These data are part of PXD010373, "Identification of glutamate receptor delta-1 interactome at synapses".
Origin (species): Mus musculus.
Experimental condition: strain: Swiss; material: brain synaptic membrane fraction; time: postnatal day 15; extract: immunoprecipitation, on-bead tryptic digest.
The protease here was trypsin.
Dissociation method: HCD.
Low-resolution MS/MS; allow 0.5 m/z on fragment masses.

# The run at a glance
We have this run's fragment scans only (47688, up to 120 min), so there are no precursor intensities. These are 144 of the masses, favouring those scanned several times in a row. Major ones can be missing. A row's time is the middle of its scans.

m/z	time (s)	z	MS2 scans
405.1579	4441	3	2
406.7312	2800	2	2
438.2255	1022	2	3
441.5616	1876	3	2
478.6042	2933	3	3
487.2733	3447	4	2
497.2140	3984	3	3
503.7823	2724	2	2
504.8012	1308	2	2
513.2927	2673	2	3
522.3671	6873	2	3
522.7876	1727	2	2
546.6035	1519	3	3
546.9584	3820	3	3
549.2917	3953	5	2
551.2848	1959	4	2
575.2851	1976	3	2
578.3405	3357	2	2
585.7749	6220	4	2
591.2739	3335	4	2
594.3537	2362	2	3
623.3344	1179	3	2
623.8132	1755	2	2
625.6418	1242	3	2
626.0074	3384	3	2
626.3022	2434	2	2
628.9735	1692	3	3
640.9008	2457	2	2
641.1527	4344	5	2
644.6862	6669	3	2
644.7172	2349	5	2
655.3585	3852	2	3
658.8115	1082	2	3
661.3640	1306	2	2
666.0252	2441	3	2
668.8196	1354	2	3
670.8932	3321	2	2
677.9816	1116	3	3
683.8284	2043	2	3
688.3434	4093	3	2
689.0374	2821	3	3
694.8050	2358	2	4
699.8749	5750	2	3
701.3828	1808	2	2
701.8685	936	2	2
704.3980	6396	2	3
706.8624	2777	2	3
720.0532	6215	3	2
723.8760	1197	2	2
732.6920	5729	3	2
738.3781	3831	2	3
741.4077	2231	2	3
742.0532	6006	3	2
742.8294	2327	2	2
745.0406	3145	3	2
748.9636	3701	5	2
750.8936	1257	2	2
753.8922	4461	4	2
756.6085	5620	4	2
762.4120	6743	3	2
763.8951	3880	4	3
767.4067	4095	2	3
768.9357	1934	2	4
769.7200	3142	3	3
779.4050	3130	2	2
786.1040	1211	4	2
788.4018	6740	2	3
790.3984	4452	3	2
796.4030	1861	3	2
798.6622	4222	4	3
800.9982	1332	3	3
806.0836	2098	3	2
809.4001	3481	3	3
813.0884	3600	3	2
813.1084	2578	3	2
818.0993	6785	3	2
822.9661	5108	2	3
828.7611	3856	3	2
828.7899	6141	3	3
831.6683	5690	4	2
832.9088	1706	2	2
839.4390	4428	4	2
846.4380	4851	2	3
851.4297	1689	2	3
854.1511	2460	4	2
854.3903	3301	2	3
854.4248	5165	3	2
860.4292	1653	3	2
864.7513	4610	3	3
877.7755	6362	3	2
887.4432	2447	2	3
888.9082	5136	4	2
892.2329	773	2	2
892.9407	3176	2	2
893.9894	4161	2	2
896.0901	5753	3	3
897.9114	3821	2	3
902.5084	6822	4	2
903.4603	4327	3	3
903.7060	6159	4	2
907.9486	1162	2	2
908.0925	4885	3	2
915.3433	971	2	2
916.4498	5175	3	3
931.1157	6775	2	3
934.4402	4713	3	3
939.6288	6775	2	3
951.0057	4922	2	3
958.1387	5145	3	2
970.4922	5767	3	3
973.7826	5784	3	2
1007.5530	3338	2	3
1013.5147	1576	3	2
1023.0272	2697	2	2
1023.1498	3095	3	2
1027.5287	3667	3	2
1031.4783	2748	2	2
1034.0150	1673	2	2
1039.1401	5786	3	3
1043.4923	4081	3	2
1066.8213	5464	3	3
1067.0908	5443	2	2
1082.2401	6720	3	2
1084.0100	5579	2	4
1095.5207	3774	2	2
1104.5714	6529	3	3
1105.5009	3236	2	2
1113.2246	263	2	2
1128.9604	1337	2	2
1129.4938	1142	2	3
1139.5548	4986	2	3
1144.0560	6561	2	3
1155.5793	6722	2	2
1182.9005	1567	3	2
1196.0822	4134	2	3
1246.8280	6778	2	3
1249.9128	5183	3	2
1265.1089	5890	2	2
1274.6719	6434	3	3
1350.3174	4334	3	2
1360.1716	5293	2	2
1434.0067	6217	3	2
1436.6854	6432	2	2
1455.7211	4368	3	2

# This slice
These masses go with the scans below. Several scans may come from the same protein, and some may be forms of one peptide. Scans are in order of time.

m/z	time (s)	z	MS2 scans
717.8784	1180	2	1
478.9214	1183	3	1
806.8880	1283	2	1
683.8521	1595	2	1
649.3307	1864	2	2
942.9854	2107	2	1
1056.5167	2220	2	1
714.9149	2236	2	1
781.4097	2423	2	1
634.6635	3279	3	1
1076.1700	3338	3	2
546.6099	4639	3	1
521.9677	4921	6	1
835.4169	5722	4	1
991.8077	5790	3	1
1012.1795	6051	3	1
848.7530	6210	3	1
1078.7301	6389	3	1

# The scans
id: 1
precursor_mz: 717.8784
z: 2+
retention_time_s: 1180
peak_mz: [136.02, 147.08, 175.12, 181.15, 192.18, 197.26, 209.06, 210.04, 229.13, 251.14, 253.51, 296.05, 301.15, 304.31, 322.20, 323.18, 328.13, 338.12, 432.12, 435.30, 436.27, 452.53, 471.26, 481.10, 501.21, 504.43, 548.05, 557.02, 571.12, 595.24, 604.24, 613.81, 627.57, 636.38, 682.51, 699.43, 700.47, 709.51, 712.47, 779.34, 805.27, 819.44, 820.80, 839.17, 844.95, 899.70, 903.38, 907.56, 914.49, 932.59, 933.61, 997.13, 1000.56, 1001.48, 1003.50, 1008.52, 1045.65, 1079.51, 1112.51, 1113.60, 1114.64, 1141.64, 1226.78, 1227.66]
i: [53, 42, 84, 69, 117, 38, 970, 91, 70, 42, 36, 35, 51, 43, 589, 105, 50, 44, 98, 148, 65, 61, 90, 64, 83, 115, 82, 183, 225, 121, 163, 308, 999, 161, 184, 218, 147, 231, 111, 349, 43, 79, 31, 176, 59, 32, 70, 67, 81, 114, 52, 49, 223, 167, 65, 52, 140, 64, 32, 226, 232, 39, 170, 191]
Marked peaks:
y3 +HLY	432.12
y8	1000.56
y9 +L	1113.60
y10 +I	1226.78
y10++	613.81
y11++ +H	682.51
b2 +AH	209.06
b3 +I	322.20
b4 +L	435.30
b9	1003.50
b11++ +HL	627.57
b3-H2O	304.31
b5-H2O	504.43
a2	181.15
y4-H2O or y8++	501.21
Y immonium	136.02
y8 M+1	1001.48
Possible identities:
1. AHILSHKESHLY | 0.99

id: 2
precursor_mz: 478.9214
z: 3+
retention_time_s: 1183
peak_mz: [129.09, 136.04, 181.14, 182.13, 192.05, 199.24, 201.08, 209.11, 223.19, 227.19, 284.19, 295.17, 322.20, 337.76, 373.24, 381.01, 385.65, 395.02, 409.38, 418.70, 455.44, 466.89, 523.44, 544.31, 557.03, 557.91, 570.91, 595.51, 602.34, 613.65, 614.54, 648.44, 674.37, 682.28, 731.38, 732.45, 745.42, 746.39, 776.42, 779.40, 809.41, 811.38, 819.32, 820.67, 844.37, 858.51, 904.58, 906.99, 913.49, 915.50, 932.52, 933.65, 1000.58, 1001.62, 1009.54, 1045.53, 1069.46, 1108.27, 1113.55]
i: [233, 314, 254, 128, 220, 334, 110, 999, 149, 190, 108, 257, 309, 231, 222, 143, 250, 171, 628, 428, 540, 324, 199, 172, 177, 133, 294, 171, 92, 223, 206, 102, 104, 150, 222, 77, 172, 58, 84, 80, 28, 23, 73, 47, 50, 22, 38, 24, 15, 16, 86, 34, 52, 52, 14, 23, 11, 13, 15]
The same neutral mass as scan 1, at another charge and at about the same time. Recurring here: that scan's b2, b3, y8, y9, y10++ and y11++.
Marked peaks:
y2 +LY	295.17
y5 +ESH	648.44
y6 +K	776.42
y7 +H	913.49
y8 +S	1000.58
y9 +L	1113.55
y10++ +I	613.65
y11++ +H	682.28
y11+++	455.44
b2 +AH	209.11
b3 +I	322.20
b10++	570.91
b10+++	381.01
b11+++ +L	418.70
a2	181.14
Y immonium	136.04
Possible identities:
1. AHILSHKESHLY | 0.99

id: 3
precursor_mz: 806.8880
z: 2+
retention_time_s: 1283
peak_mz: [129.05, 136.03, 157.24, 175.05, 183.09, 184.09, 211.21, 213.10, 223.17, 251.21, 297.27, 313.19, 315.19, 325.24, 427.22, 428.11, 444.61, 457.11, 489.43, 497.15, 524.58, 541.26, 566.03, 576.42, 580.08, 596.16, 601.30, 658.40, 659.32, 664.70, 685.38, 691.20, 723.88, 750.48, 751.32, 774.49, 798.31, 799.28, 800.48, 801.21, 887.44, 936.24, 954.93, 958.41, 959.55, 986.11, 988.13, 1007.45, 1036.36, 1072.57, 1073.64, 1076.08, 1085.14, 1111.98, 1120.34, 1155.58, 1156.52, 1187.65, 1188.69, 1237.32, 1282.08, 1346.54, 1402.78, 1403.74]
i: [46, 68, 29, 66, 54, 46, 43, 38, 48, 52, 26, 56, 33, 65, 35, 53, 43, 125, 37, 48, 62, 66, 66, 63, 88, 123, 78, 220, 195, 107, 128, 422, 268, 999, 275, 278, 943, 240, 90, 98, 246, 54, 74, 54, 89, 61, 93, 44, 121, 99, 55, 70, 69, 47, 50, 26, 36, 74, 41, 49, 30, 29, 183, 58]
Marked peaks:
y1 +R	175.05
y6	601.30
y7 +G	658.40
y9 +AA	800.48
y10 +S	887.44
y11 +A	958.41
y12 +N	1072.57
y13 +D	1187.65
y16 +GGT	1402.78
y17++ +P	750.48
b2 +LP	211.21
b4 +GG	325.24
b6 +TD	541.26
b14	1156.52
y1-H2O	157.24
b3-NH3	251.21
a4	297.27
precursor-H2O++	798.31
y12 M+1	1073.64
y13 M+1	1188.69
y16 M+1	1403.74
Possible identities:
1. LPGGTDNASAAGGSGPQR | 0.99

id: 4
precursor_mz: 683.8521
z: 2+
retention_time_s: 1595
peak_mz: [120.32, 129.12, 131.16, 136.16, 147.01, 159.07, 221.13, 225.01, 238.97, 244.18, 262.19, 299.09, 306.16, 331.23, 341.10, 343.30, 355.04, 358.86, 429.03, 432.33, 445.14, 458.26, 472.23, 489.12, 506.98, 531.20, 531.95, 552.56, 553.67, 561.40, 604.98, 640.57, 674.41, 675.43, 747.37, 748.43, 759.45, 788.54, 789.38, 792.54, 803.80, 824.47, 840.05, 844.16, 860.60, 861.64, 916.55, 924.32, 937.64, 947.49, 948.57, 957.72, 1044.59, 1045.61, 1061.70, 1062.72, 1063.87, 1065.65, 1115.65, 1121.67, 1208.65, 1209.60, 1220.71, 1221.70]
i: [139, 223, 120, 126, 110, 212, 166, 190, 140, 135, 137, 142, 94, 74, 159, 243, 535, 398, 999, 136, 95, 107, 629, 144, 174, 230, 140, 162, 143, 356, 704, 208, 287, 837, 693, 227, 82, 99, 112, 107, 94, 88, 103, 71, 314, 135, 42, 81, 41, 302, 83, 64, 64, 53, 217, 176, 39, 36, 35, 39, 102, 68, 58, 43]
Marked peaks:
y1 +K	147.01
y3 +RE	432.33
y4 +E	561.40
y6 +SV	747.37
y7 +I	860.60
y8 +S	947.49
y9 +N	1061.70
y9++	531.20
y10 +F	1208.65
y10++	604.98
y11++ +A	640.57
b2 +SA	159.07
b3 +F	306.16
b5 +NS	506.98
b11	1220.71
y1-H2O	129.12
y9-NH3	1044.59
b5-H2O	489.12
b8-NH3	789.38
a2	131.16
F immonium	120.32
y6 M+1	748.43
y7 M+1	861.64
y8 M+1	948.57
y9-NH3 M+1	1045.61
y9 M+1	1062.72
y10 M+1	1209.60
b11 M+1	1221.70
Possible identities:
1. SAFNSISVEREK | 0.99

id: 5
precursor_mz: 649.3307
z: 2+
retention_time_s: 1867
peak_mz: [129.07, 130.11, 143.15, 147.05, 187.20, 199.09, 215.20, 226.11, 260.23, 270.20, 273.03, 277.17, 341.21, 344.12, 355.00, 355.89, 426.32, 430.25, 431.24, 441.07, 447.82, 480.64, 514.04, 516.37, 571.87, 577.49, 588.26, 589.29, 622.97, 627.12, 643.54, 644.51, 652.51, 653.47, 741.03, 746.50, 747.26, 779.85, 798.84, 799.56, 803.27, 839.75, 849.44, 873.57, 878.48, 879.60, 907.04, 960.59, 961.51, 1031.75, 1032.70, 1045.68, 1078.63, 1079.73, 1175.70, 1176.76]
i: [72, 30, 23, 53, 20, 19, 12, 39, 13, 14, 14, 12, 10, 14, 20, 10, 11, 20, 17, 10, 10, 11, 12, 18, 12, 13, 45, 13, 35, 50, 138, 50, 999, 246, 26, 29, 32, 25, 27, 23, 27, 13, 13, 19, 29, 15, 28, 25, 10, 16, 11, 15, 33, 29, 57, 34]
Marked peaks: -
Possible identities: unidentified

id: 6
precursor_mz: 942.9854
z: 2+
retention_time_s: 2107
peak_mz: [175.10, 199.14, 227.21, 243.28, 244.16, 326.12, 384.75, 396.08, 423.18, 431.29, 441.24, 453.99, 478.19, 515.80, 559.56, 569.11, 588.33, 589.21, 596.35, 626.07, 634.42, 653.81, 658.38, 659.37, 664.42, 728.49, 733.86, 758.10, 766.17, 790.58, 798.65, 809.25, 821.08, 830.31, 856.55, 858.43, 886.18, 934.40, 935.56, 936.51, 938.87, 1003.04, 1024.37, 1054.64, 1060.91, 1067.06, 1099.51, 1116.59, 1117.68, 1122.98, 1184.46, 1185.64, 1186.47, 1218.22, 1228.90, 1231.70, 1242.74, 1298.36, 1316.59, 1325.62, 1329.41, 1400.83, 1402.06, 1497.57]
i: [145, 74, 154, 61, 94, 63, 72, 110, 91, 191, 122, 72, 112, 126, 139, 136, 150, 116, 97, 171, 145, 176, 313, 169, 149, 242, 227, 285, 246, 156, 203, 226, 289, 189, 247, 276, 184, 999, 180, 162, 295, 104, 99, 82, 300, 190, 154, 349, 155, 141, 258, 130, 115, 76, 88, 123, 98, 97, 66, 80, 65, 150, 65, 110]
Marked peaks:
y1 +R	175.10
y3 +KQ	431.29
y5 +VQ	658.38
y7 +AE	858.43
y9 +EE	1116.59
y12 +GNI	1400.83
b2 +LL	227.21
y9-NH3	1099.51
y11-H2O	1325.62
a2	199.14
precursor-H2O++	934.40
y5 M+1	659.37
y9 M+1	1117.68
Possible identities:
1. LLEEGNIEEAEVQKQR | 0.99

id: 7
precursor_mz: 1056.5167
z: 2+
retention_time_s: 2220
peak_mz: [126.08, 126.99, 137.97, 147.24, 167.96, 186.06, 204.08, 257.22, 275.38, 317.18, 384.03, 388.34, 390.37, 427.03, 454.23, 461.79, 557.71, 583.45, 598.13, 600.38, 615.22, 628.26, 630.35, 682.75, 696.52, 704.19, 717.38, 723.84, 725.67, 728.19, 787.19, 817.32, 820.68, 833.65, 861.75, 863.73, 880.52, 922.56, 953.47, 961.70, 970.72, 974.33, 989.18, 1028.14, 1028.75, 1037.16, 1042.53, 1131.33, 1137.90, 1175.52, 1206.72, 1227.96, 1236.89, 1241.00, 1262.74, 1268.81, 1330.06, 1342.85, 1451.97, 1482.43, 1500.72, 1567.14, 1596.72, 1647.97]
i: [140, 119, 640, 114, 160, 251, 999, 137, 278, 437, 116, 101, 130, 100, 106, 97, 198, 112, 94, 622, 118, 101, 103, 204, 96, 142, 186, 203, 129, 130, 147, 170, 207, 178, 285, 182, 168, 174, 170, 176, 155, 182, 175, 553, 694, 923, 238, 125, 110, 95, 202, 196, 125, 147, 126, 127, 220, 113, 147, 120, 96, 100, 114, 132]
Marked peaks:
y1 +K	147.24
y2 +K	275.38
y3 +D	390.37
y5 +PL	600.38
y8 +PYT	961.70
y13	1451.97
y19++	1028.14
b3 +GMQ	317.18
y2-H2O	257.22
y5-NH3	583.45
Possible identities:
1. GMQLSGSTSNSTPYTPLDKK | 0.90

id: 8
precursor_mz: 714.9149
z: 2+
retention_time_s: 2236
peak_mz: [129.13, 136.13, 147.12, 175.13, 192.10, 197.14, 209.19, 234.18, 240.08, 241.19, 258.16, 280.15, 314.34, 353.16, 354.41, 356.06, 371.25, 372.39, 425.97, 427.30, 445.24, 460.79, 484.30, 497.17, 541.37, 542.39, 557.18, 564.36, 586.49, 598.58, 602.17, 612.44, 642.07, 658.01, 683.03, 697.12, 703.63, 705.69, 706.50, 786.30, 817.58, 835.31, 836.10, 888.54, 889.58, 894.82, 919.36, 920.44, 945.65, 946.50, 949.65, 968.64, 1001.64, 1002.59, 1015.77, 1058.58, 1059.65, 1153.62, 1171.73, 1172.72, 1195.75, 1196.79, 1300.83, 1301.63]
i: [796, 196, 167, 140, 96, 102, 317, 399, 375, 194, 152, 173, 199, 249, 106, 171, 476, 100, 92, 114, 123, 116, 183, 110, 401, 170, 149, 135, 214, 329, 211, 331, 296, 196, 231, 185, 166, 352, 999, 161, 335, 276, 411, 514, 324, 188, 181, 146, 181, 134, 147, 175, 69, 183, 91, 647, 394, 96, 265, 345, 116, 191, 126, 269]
Marked peaks:
y1 +K	147.12
y2 +S	234.18
y4 +LH	484.30
y7 +GLY	817.58
y8 +A	888.54
y9 +I	1001.64
y10 +G	1058.58
y11 +L	1171.73
y11++	586.49
y12 +E	1300.83
b2 +KE	258.16
b5 +LGI	541.37
b6 +A	612.44
b9 +GLY	945.65
b11 +LH	1195.75
b11++	598.58
y1-H2O	129.13
b2-H2O	240.08
y3-H2O or b3-H2O	353.16
y3 or b3	371.25
b12++ or y12-H2O++	642.07
precursor-H2O++	705.69
Y immonium	136.13
b5 M+1	542.39
y8 M+1	889.58
b9 M+1	946.50
y10 M+1	1059.65
Possible identities:
1. KELGIAGLYLHSK | 0.99

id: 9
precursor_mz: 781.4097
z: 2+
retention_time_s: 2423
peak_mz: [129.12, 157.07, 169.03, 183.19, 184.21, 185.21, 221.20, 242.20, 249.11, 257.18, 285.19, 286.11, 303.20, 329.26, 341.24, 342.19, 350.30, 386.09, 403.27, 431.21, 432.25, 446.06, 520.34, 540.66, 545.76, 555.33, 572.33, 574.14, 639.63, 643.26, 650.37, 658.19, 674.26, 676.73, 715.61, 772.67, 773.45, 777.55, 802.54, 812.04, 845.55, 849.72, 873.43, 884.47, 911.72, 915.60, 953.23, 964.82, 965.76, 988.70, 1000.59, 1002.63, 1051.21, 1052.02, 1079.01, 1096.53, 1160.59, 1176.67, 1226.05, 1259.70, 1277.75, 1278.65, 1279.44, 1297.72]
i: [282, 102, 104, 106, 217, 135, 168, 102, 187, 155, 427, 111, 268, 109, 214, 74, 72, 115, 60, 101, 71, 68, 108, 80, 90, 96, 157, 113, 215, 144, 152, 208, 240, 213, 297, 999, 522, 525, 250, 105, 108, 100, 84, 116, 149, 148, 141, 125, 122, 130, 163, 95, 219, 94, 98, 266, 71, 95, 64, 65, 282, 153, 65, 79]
Marked peaks:
y2 +QR	303.20
y3 +E	432.25
y5 +EI	674.26
y6 +K	802.54
y7 +L	915.60
y9 +NF	1176.67
y10 +T	1277.75
y10++	639.63
b2 +FH	285.19
b3 +T	386.09
y1-H2O	157.07
b8-NH3	1000.59
a2	257.18
precursor-H2O++	772.67
y10 M+1	1278.65
Possible identities:
1. FHTNFLKEIEQR | 0.99

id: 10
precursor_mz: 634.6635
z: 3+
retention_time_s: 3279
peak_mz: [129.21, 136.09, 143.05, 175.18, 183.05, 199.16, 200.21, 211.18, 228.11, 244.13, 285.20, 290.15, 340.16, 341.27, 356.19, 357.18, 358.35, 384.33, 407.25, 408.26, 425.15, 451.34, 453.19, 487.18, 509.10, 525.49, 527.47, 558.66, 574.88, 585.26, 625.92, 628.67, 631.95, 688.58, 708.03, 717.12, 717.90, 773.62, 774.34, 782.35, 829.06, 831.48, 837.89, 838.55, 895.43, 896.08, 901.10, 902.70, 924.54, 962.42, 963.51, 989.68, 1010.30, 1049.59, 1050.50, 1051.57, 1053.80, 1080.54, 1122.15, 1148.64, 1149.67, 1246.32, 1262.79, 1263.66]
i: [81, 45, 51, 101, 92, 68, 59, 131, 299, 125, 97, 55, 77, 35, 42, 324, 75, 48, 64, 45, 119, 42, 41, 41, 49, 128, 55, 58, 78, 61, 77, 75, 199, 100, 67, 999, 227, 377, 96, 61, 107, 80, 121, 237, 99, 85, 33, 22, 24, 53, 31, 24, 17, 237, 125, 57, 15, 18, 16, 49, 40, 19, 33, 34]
Marked peaks:
y1 +R	175.18
y2 +D	290.15
y7	831.48
y8 +M	962.42
y9 +S	1049.59
y9++	525.49
y10 +V	1148.64
y10++	574.88
y11 +N	1262.79
y11++	631.95
y12++ +L	688.58
y13++ +G	717.12
y14++ +I	773.62
y15++ +E	837.89
y16++ +N	895.43
b2 +LN	228.11
b3 +E	357.18
y13-H2O++	708.03
y15-H2O++	829.06
b2-NH3	211.18
b3-NH3	340.16
b3 M+1	358.35
y8 M+1	963.51
y9 M+1	1050.50
y10 M+1	1149.67
Possible identities:
1. LNEIGLNVSMDGQLKDR | 0.99

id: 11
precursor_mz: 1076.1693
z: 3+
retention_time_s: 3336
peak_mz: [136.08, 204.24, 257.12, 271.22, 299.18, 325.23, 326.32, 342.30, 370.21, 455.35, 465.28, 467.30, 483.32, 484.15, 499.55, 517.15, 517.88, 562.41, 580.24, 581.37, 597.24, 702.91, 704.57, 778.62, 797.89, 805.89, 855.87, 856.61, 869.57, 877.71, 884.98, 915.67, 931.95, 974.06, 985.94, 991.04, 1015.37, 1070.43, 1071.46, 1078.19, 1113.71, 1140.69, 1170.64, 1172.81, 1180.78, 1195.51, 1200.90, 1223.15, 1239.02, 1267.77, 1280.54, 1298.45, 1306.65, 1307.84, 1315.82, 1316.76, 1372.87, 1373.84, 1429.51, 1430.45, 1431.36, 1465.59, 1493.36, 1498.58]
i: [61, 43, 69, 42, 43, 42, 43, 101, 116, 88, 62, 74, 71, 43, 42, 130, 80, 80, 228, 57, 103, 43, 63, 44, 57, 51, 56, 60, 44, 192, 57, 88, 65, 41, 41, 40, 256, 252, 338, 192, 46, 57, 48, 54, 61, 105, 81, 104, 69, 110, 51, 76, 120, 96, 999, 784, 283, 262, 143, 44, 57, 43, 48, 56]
Marked peaks:
y10++	517.15
y13++ +KMD	704.57
y16++ +TSD	855.87
y20++	1078.19
y21++ +A	1113.71
y22++ +Y	1195.51
y25++ +PGS	1315.82
y25+++	877.71
y26++ +N	1372.87
y26+++	915.67
y27++ +L	1429.51
y29++ +GA	1493.36
b4	299.18
b5 +A	370.21
b6 +L	483.32
b7 +N	597.24
y2-NH3	257.12
y10-H2O	1015.37
y25-H2O++	1306.65
b6-H2O	465.28
a4	271.22
a5	342.30
a6	455.35
b7-NH3 or b13++	580.24
precursor-H2O+++	1070.43
Y immonium	136.08
Possible identities:
1. LGAGALNPGSYASLEDTSDKMDGTASDDGRVR | 0.90

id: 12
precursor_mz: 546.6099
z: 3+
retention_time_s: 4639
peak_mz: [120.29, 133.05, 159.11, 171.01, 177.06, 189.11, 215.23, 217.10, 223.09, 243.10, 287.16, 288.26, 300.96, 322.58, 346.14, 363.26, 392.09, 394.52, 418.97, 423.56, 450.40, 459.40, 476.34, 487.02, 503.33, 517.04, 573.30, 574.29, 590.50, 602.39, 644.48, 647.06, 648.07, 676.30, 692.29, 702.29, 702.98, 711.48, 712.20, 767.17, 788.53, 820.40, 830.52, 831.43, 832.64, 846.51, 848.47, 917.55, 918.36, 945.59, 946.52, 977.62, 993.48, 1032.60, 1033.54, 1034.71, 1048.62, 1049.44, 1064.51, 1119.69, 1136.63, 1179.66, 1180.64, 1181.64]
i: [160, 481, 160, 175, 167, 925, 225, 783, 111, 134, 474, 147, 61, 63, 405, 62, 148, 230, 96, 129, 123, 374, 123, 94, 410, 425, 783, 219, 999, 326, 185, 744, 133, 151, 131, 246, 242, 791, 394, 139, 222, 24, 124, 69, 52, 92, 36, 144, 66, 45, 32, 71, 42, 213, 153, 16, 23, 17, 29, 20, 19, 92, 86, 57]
Marked peaks:
y2 +LR	288.26
y4 +SK	503.33
y5 +V	602.39
y6 +W	788.53
y7 +E	917.55
y7++	459.40
y8 +D	1032.60
y8++	517.04
y9 +F	1179.66
y9++	590.50
y10++ +L	647.06
y11++ +E	711.48
b2 +SE	217.10
b3 +E	346.14
b11++	676.30
y7-H2O++	450.40
a2	189.11
W immonium	159.11
y7 M+1	918.36
y8 M+1	1033.54
y9 M+1	1180.64
Possible identities:
1. SEELFDEWVSKLR | 0.99

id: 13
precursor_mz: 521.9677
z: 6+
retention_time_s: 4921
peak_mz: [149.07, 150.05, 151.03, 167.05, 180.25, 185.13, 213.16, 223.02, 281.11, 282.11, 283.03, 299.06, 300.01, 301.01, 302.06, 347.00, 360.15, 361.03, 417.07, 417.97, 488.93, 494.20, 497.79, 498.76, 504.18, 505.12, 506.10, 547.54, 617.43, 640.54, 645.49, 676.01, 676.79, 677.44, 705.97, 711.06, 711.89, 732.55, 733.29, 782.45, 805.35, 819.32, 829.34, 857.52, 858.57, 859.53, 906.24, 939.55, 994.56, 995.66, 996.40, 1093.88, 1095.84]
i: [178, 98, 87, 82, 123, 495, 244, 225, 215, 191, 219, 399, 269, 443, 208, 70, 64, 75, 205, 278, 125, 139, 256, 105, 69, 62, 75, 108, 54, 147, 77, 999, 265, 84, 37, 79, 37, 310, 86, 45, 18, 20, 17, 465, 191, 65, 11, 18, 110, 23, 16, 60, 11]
Marked peaks: -
Possible identities: unassigned

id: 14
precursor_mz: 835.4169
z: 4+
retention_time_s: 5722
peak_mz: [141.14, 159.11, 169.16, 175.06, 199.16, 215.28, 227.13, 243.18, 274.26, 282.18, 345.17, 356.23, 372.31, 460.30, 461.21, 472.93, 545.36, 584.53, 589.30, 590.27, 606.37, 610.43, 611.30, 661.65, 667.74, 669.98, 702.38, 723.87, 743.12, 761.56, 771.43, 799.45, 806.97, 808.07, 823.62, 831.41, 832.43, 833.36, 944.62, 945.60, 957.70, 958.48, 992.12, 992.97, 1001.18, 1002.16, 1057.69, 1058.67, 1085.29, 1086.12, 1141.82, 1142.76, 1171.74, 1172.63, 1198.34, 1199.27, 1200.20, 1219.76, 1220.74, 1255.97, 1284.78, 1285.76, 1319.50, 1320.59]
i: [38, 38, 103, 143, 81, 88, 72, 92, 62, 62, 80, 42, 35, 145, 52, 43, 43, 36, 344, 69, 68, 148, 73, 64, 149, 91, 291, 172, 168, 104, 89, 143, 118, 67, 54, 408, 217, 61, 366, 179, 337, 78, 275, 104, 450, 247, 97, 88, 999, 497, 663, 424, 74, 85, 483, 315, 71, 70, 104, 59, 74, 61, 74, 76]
Marked peaks:
y1 +R	175.06
y2 +V	274.26
y3 +A	345.17
y4 +D	460.30
y5 +E	589.30
y6 +L	702.38
y7 +E	831.41
y8 +L	944.62
y8++	472.93
y9 +L	1057.69
y12++ +PAL	669.98
b5++	243.18
b11++	584.53
b14++ +MAD	743.12
b15++ +G	771.43
b16++ +A	806.97
b18++ +WD	957.70
b19++ +S	1001.18
b19+++	667.74
b21++ +PA	1085.29
b21+++	723.87
b22++ +L	1141.82
b22+++	761.56
b23++ +L	1198.34
b23+++	799.45
b3-NH3	282.18
b19-H2O++	992.12
W immonium	159.11
y4 M+1	461.21
y5 M+1	590.27
y7 M+1	832.43
y8 M+1	945.60
Possible identities:
1. GLQDAGPRRDTMADGAWDSPALLLELEDAVR | 0.99

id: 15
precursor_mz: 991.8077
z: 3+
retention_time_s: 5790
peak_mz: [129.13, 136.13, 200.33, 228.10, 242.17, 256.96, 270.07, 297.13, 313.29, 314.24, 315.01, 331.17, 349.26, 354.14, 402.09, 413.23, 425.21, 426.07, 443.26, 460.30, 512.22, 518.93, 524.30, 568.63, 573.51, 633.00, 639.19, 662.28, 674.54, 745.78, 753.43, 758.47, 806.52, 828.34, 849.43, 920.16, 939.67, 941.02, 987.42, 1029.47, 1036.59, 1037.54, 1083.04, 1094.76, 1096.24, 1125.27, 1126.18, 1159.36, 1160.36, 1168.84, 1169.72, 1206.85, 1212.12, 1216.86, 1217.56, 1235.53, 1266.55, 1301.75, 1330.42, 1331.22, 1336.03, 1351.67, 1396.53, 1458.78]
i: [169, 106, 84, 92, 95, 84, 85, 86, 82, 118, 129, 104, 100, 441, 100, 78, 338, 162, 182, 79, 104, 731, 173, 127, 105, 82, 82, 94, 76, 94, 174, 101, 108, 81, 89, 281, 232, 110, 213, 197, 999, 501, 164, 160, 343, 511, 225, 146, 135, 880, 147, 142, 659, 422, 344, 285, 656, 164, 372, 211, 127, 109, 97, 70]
Marked peaks:
y3 +SSR	349.26
y4 +Y	512.22
y4++	256.96
y5++ +I	313.29
y6 +Q	753.43
y8 +SV	939.67
y9 +P	1036.59
y9++	518.93
y10++ +V	568.63
y12 +TD	1351.67
y15++ +KAF	849.43
y19++	1094.76
y20++ +E	1159.36
y21++ +D	1216.86
y22++ +V	1266.55
y23++ +A	1301.75
y24++ +G	1330.42
b4	315.01
b6 +GA	443.26
b18++	920.16
y3-H2O	331.17
b4-H2O	297.13
b5-H2O	354.14
b6-H2O	425.21
b7-H2O	524.30
b15-NH3	1458.78
a9	758.47
Y immonium	136.13
y9 M+1	1037.54
Possible identities:
1. EGGAGAVDEDDFIKAFTDVPSVQIYSSR | 0.99

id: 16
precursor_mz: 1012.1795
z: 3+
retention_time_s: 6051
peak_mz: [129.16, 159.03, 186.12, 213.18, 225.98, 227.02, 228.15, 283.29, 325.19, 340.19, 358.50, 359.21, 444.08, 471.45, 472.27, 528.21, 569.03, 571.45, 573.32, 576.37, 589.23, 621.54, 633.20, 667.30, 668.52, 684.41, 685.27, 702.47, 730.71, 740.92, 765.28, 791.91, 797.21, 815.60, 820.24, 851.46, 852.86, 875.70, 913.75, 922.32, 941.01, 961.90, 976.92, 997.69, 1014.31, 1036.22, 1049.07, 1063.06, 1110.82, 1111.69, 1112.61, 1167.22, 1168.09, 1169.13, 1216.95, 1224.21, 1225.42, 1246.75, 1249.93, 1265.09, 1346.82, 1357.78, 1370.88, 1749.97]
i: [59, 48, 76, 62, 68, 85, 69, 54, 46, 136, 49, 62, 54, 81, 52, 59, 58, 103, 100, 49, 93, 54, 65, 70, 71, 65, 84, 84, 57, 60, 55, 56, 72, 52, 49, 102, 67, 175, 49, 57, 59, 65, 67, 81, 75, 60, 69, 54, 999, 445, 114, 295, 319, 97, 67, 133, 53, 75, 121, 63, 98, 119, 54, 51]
Marked peaks:
y5	576.37
y11++	621.54
y16	1749.97
y16++	875.70
y17++ +M	941.01
y18++ +I	997.69
y20++ +PE	1110.82
y20+++	740.92
y21++ +L	1167.22
b5	589.23
b6 +L	702.47
b7 +L	815.60
y1-H2O	129.16
y4-H2O	471.45
b2-H2O	213.18
b5-H2O	571.45
b6-H2O	684.41
b25-H2O++	1357.78
b6-NH3 or y12++	685.27
Possible identities:
1. ETLNMLLPEIMPGLIQGYDNSESSVRK | 0.90

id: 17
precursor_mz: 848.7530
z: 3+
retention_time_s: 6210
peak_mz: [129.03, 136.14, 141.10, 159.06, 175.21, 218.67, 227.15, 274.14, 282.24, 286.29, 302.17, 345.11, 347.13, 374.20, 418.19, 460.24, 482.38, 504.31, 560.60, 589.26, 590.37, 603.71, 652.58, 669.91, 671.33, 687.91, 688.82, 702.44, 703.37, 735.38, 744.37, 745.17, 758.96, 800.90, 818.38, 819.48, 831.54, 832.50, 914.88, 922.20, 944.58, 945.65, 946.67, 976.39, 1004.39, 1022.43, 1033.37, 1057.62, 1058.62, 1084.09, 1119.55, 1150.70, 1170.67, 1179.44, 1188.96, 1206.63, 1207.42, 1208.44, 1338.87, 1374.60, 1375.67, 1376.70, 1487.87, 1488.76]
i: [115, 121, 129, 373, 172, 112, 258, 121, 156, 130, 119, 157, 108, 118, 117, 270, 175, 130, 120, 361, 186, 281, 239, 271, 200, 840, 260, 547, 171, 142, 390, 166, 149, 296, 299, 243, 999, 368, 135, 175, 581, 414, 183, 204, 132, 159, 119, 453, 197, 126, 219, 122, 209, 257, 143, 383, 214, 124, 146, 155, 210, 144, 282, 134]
Relative to scan 14, this peptide measures about 794.40 Da lighter. Recurring here: scan 14's y2, y4, y5, y6, y7, y8, y9 and y12++. Moved by the same mass, divided by the ion's charge: scan 14's b15++ to 374.20 (b7++ here), b19++ to 603.71 (b11++ here), b21++ to 687.91 (b13++ here), b22++ to 744.37 (b14++ here), b23++ to 800.90 (b15++ here).
Marked peaks:
y1 +R	175.21
y2 +V	274.14
y4 +DA	460.24
y5 +E	589.26
y6 +L	702.44
y7 +E	831.54
y8 +L	944.58
y9 +L	1057.62
y10 +L	1170.67
y12 +PA	1338.87
y12++	669.91
b4	504.31
b7++ +ADG	374.20
b8 +A	818.38
b9 +W	1004.39
b10 +D	1119.55
b11 +S	1206.63
b11++	603.71
b12++ +P	652.58
b13 +A	1374.60
b13++	687.91
b14 +L	1487.87
b14++	744.37
b15++ +L	800.90
b17++ +LE	922.20
b14-H2O++	735.38
W immonium	159.06
y5 M+1	590.37
y6 M+1	703.37
y7 M+1	832.50
y8 M+1	945.65
y9 M+1	1058.62
b14 M+1	1488.76
Possible identities:
1. RDTMADGAWDSPALLLELEDAVR | 0.99

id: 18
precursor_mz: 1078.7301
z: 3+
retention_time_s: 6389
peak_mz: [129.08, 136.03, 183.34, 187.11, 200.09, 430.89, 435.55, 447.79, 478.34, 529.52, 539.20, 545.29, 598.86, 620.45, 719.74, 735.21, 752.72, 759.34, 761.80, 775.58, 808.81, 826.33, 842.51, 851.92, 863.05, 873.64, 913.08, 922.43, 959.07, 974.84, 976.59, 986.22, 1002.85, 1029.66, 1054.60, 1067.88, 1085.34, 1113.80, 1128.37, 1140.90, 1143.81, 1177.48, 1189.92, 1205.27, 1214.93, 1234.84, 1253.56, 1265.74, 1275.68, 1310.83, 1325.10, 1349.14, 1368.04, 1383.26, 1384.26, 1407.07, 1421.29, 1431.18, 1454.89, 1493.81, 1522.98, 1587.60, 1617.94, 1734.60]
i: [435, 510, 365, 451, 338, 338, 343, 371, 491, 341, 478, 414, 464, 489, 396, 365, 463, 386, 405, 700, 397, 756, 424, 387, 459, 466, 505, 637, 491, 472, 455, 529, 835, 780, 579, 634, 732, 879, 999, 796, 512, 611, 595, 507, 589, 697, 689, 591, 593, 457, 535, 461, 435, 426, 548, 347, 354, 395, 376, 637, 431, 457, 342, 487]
Marked peaks: -
Possible identities: none found

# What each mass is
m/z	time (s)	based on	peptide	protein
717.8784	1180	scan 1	AHILSHKESHLY	Farp1
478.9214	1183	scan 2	AHILSHKESHLY	Farp1
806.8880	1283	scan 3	LPGGTDNASAAGGSGPQR	Nptxr
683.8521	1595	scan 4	SAFNSISVEREK	Osbpl3
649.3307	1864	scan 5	unknown	-
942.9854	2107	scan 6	LLEEGNIEEAEVQKQR	Osbpl3
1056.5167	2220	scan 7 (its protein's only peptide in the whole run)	GMQLSGSTSNSTPYTPLDKK	Bltp1 (rests on one peptide)
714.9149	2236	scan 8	KELGIAGLYLHSK	Map4
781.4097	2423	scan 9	FHTNFLKEIEQR	Farp1
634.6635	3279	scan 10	LNEIGLNVSMDGQLKDR	Map4
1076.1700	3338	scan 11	LGAGALNPGSYASLEDTSDKMDGTASDDGRVR	Clasp2
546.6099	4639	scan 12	SEELFDEWVSKLR	Osbpl3
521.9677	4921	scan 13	unknown	-
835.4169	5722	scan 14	GLQDAGPRRDTMADGAWDSPALLLELEDAVR	Nptxr
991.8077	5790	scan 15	EGGAGAVDEDDFIKAFTDVPSVQIYSSR	Clasp2
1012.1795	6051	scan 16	ETLNMLLPEIMPGLIQGYDNSESSVRK	Clasp2
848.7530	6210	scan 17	RDTMADGAWDSPALLLELEDAVR	Nptxr
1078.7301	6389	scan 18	unknown	-

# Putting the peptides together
- Scans 1, 2 and 9: 2 peptides of FERM, ARHGEF and pleckstrin domain-containing protein 1 (Farp1, F8VPU2). These scans cover residues 596-607 and 1037-1048 of its 1048 residues.
- Scans 3, 14 and 17: 3 peptides of Neuronal pentraxin receptor (Nptxr, B9EIV5). These scans cover residues 36-53 and 160-190 of its 490 residues.
- Scans 4, 6 and 12: 3 peptides of Oxysterol-binding protein-related protein 3 (Osbpl3, Q9DBS9). These scans cover residues 129-141, 317-328 and 784-799 of its 855 residues.
- Scans 8 and 10: 2 peptides of Microtubule-associated protein (Map4, E9PZ43). These scans cover residues 52-68 and 408-420 of its 933 residues.
- Scans 11, 15 and 16: 3 peptides of CLIP-associating protein 2 (Clasp2, Q8BRT1). These scans cover residues 65-92, 401-432 and 1204-1230 of its 1286 residues.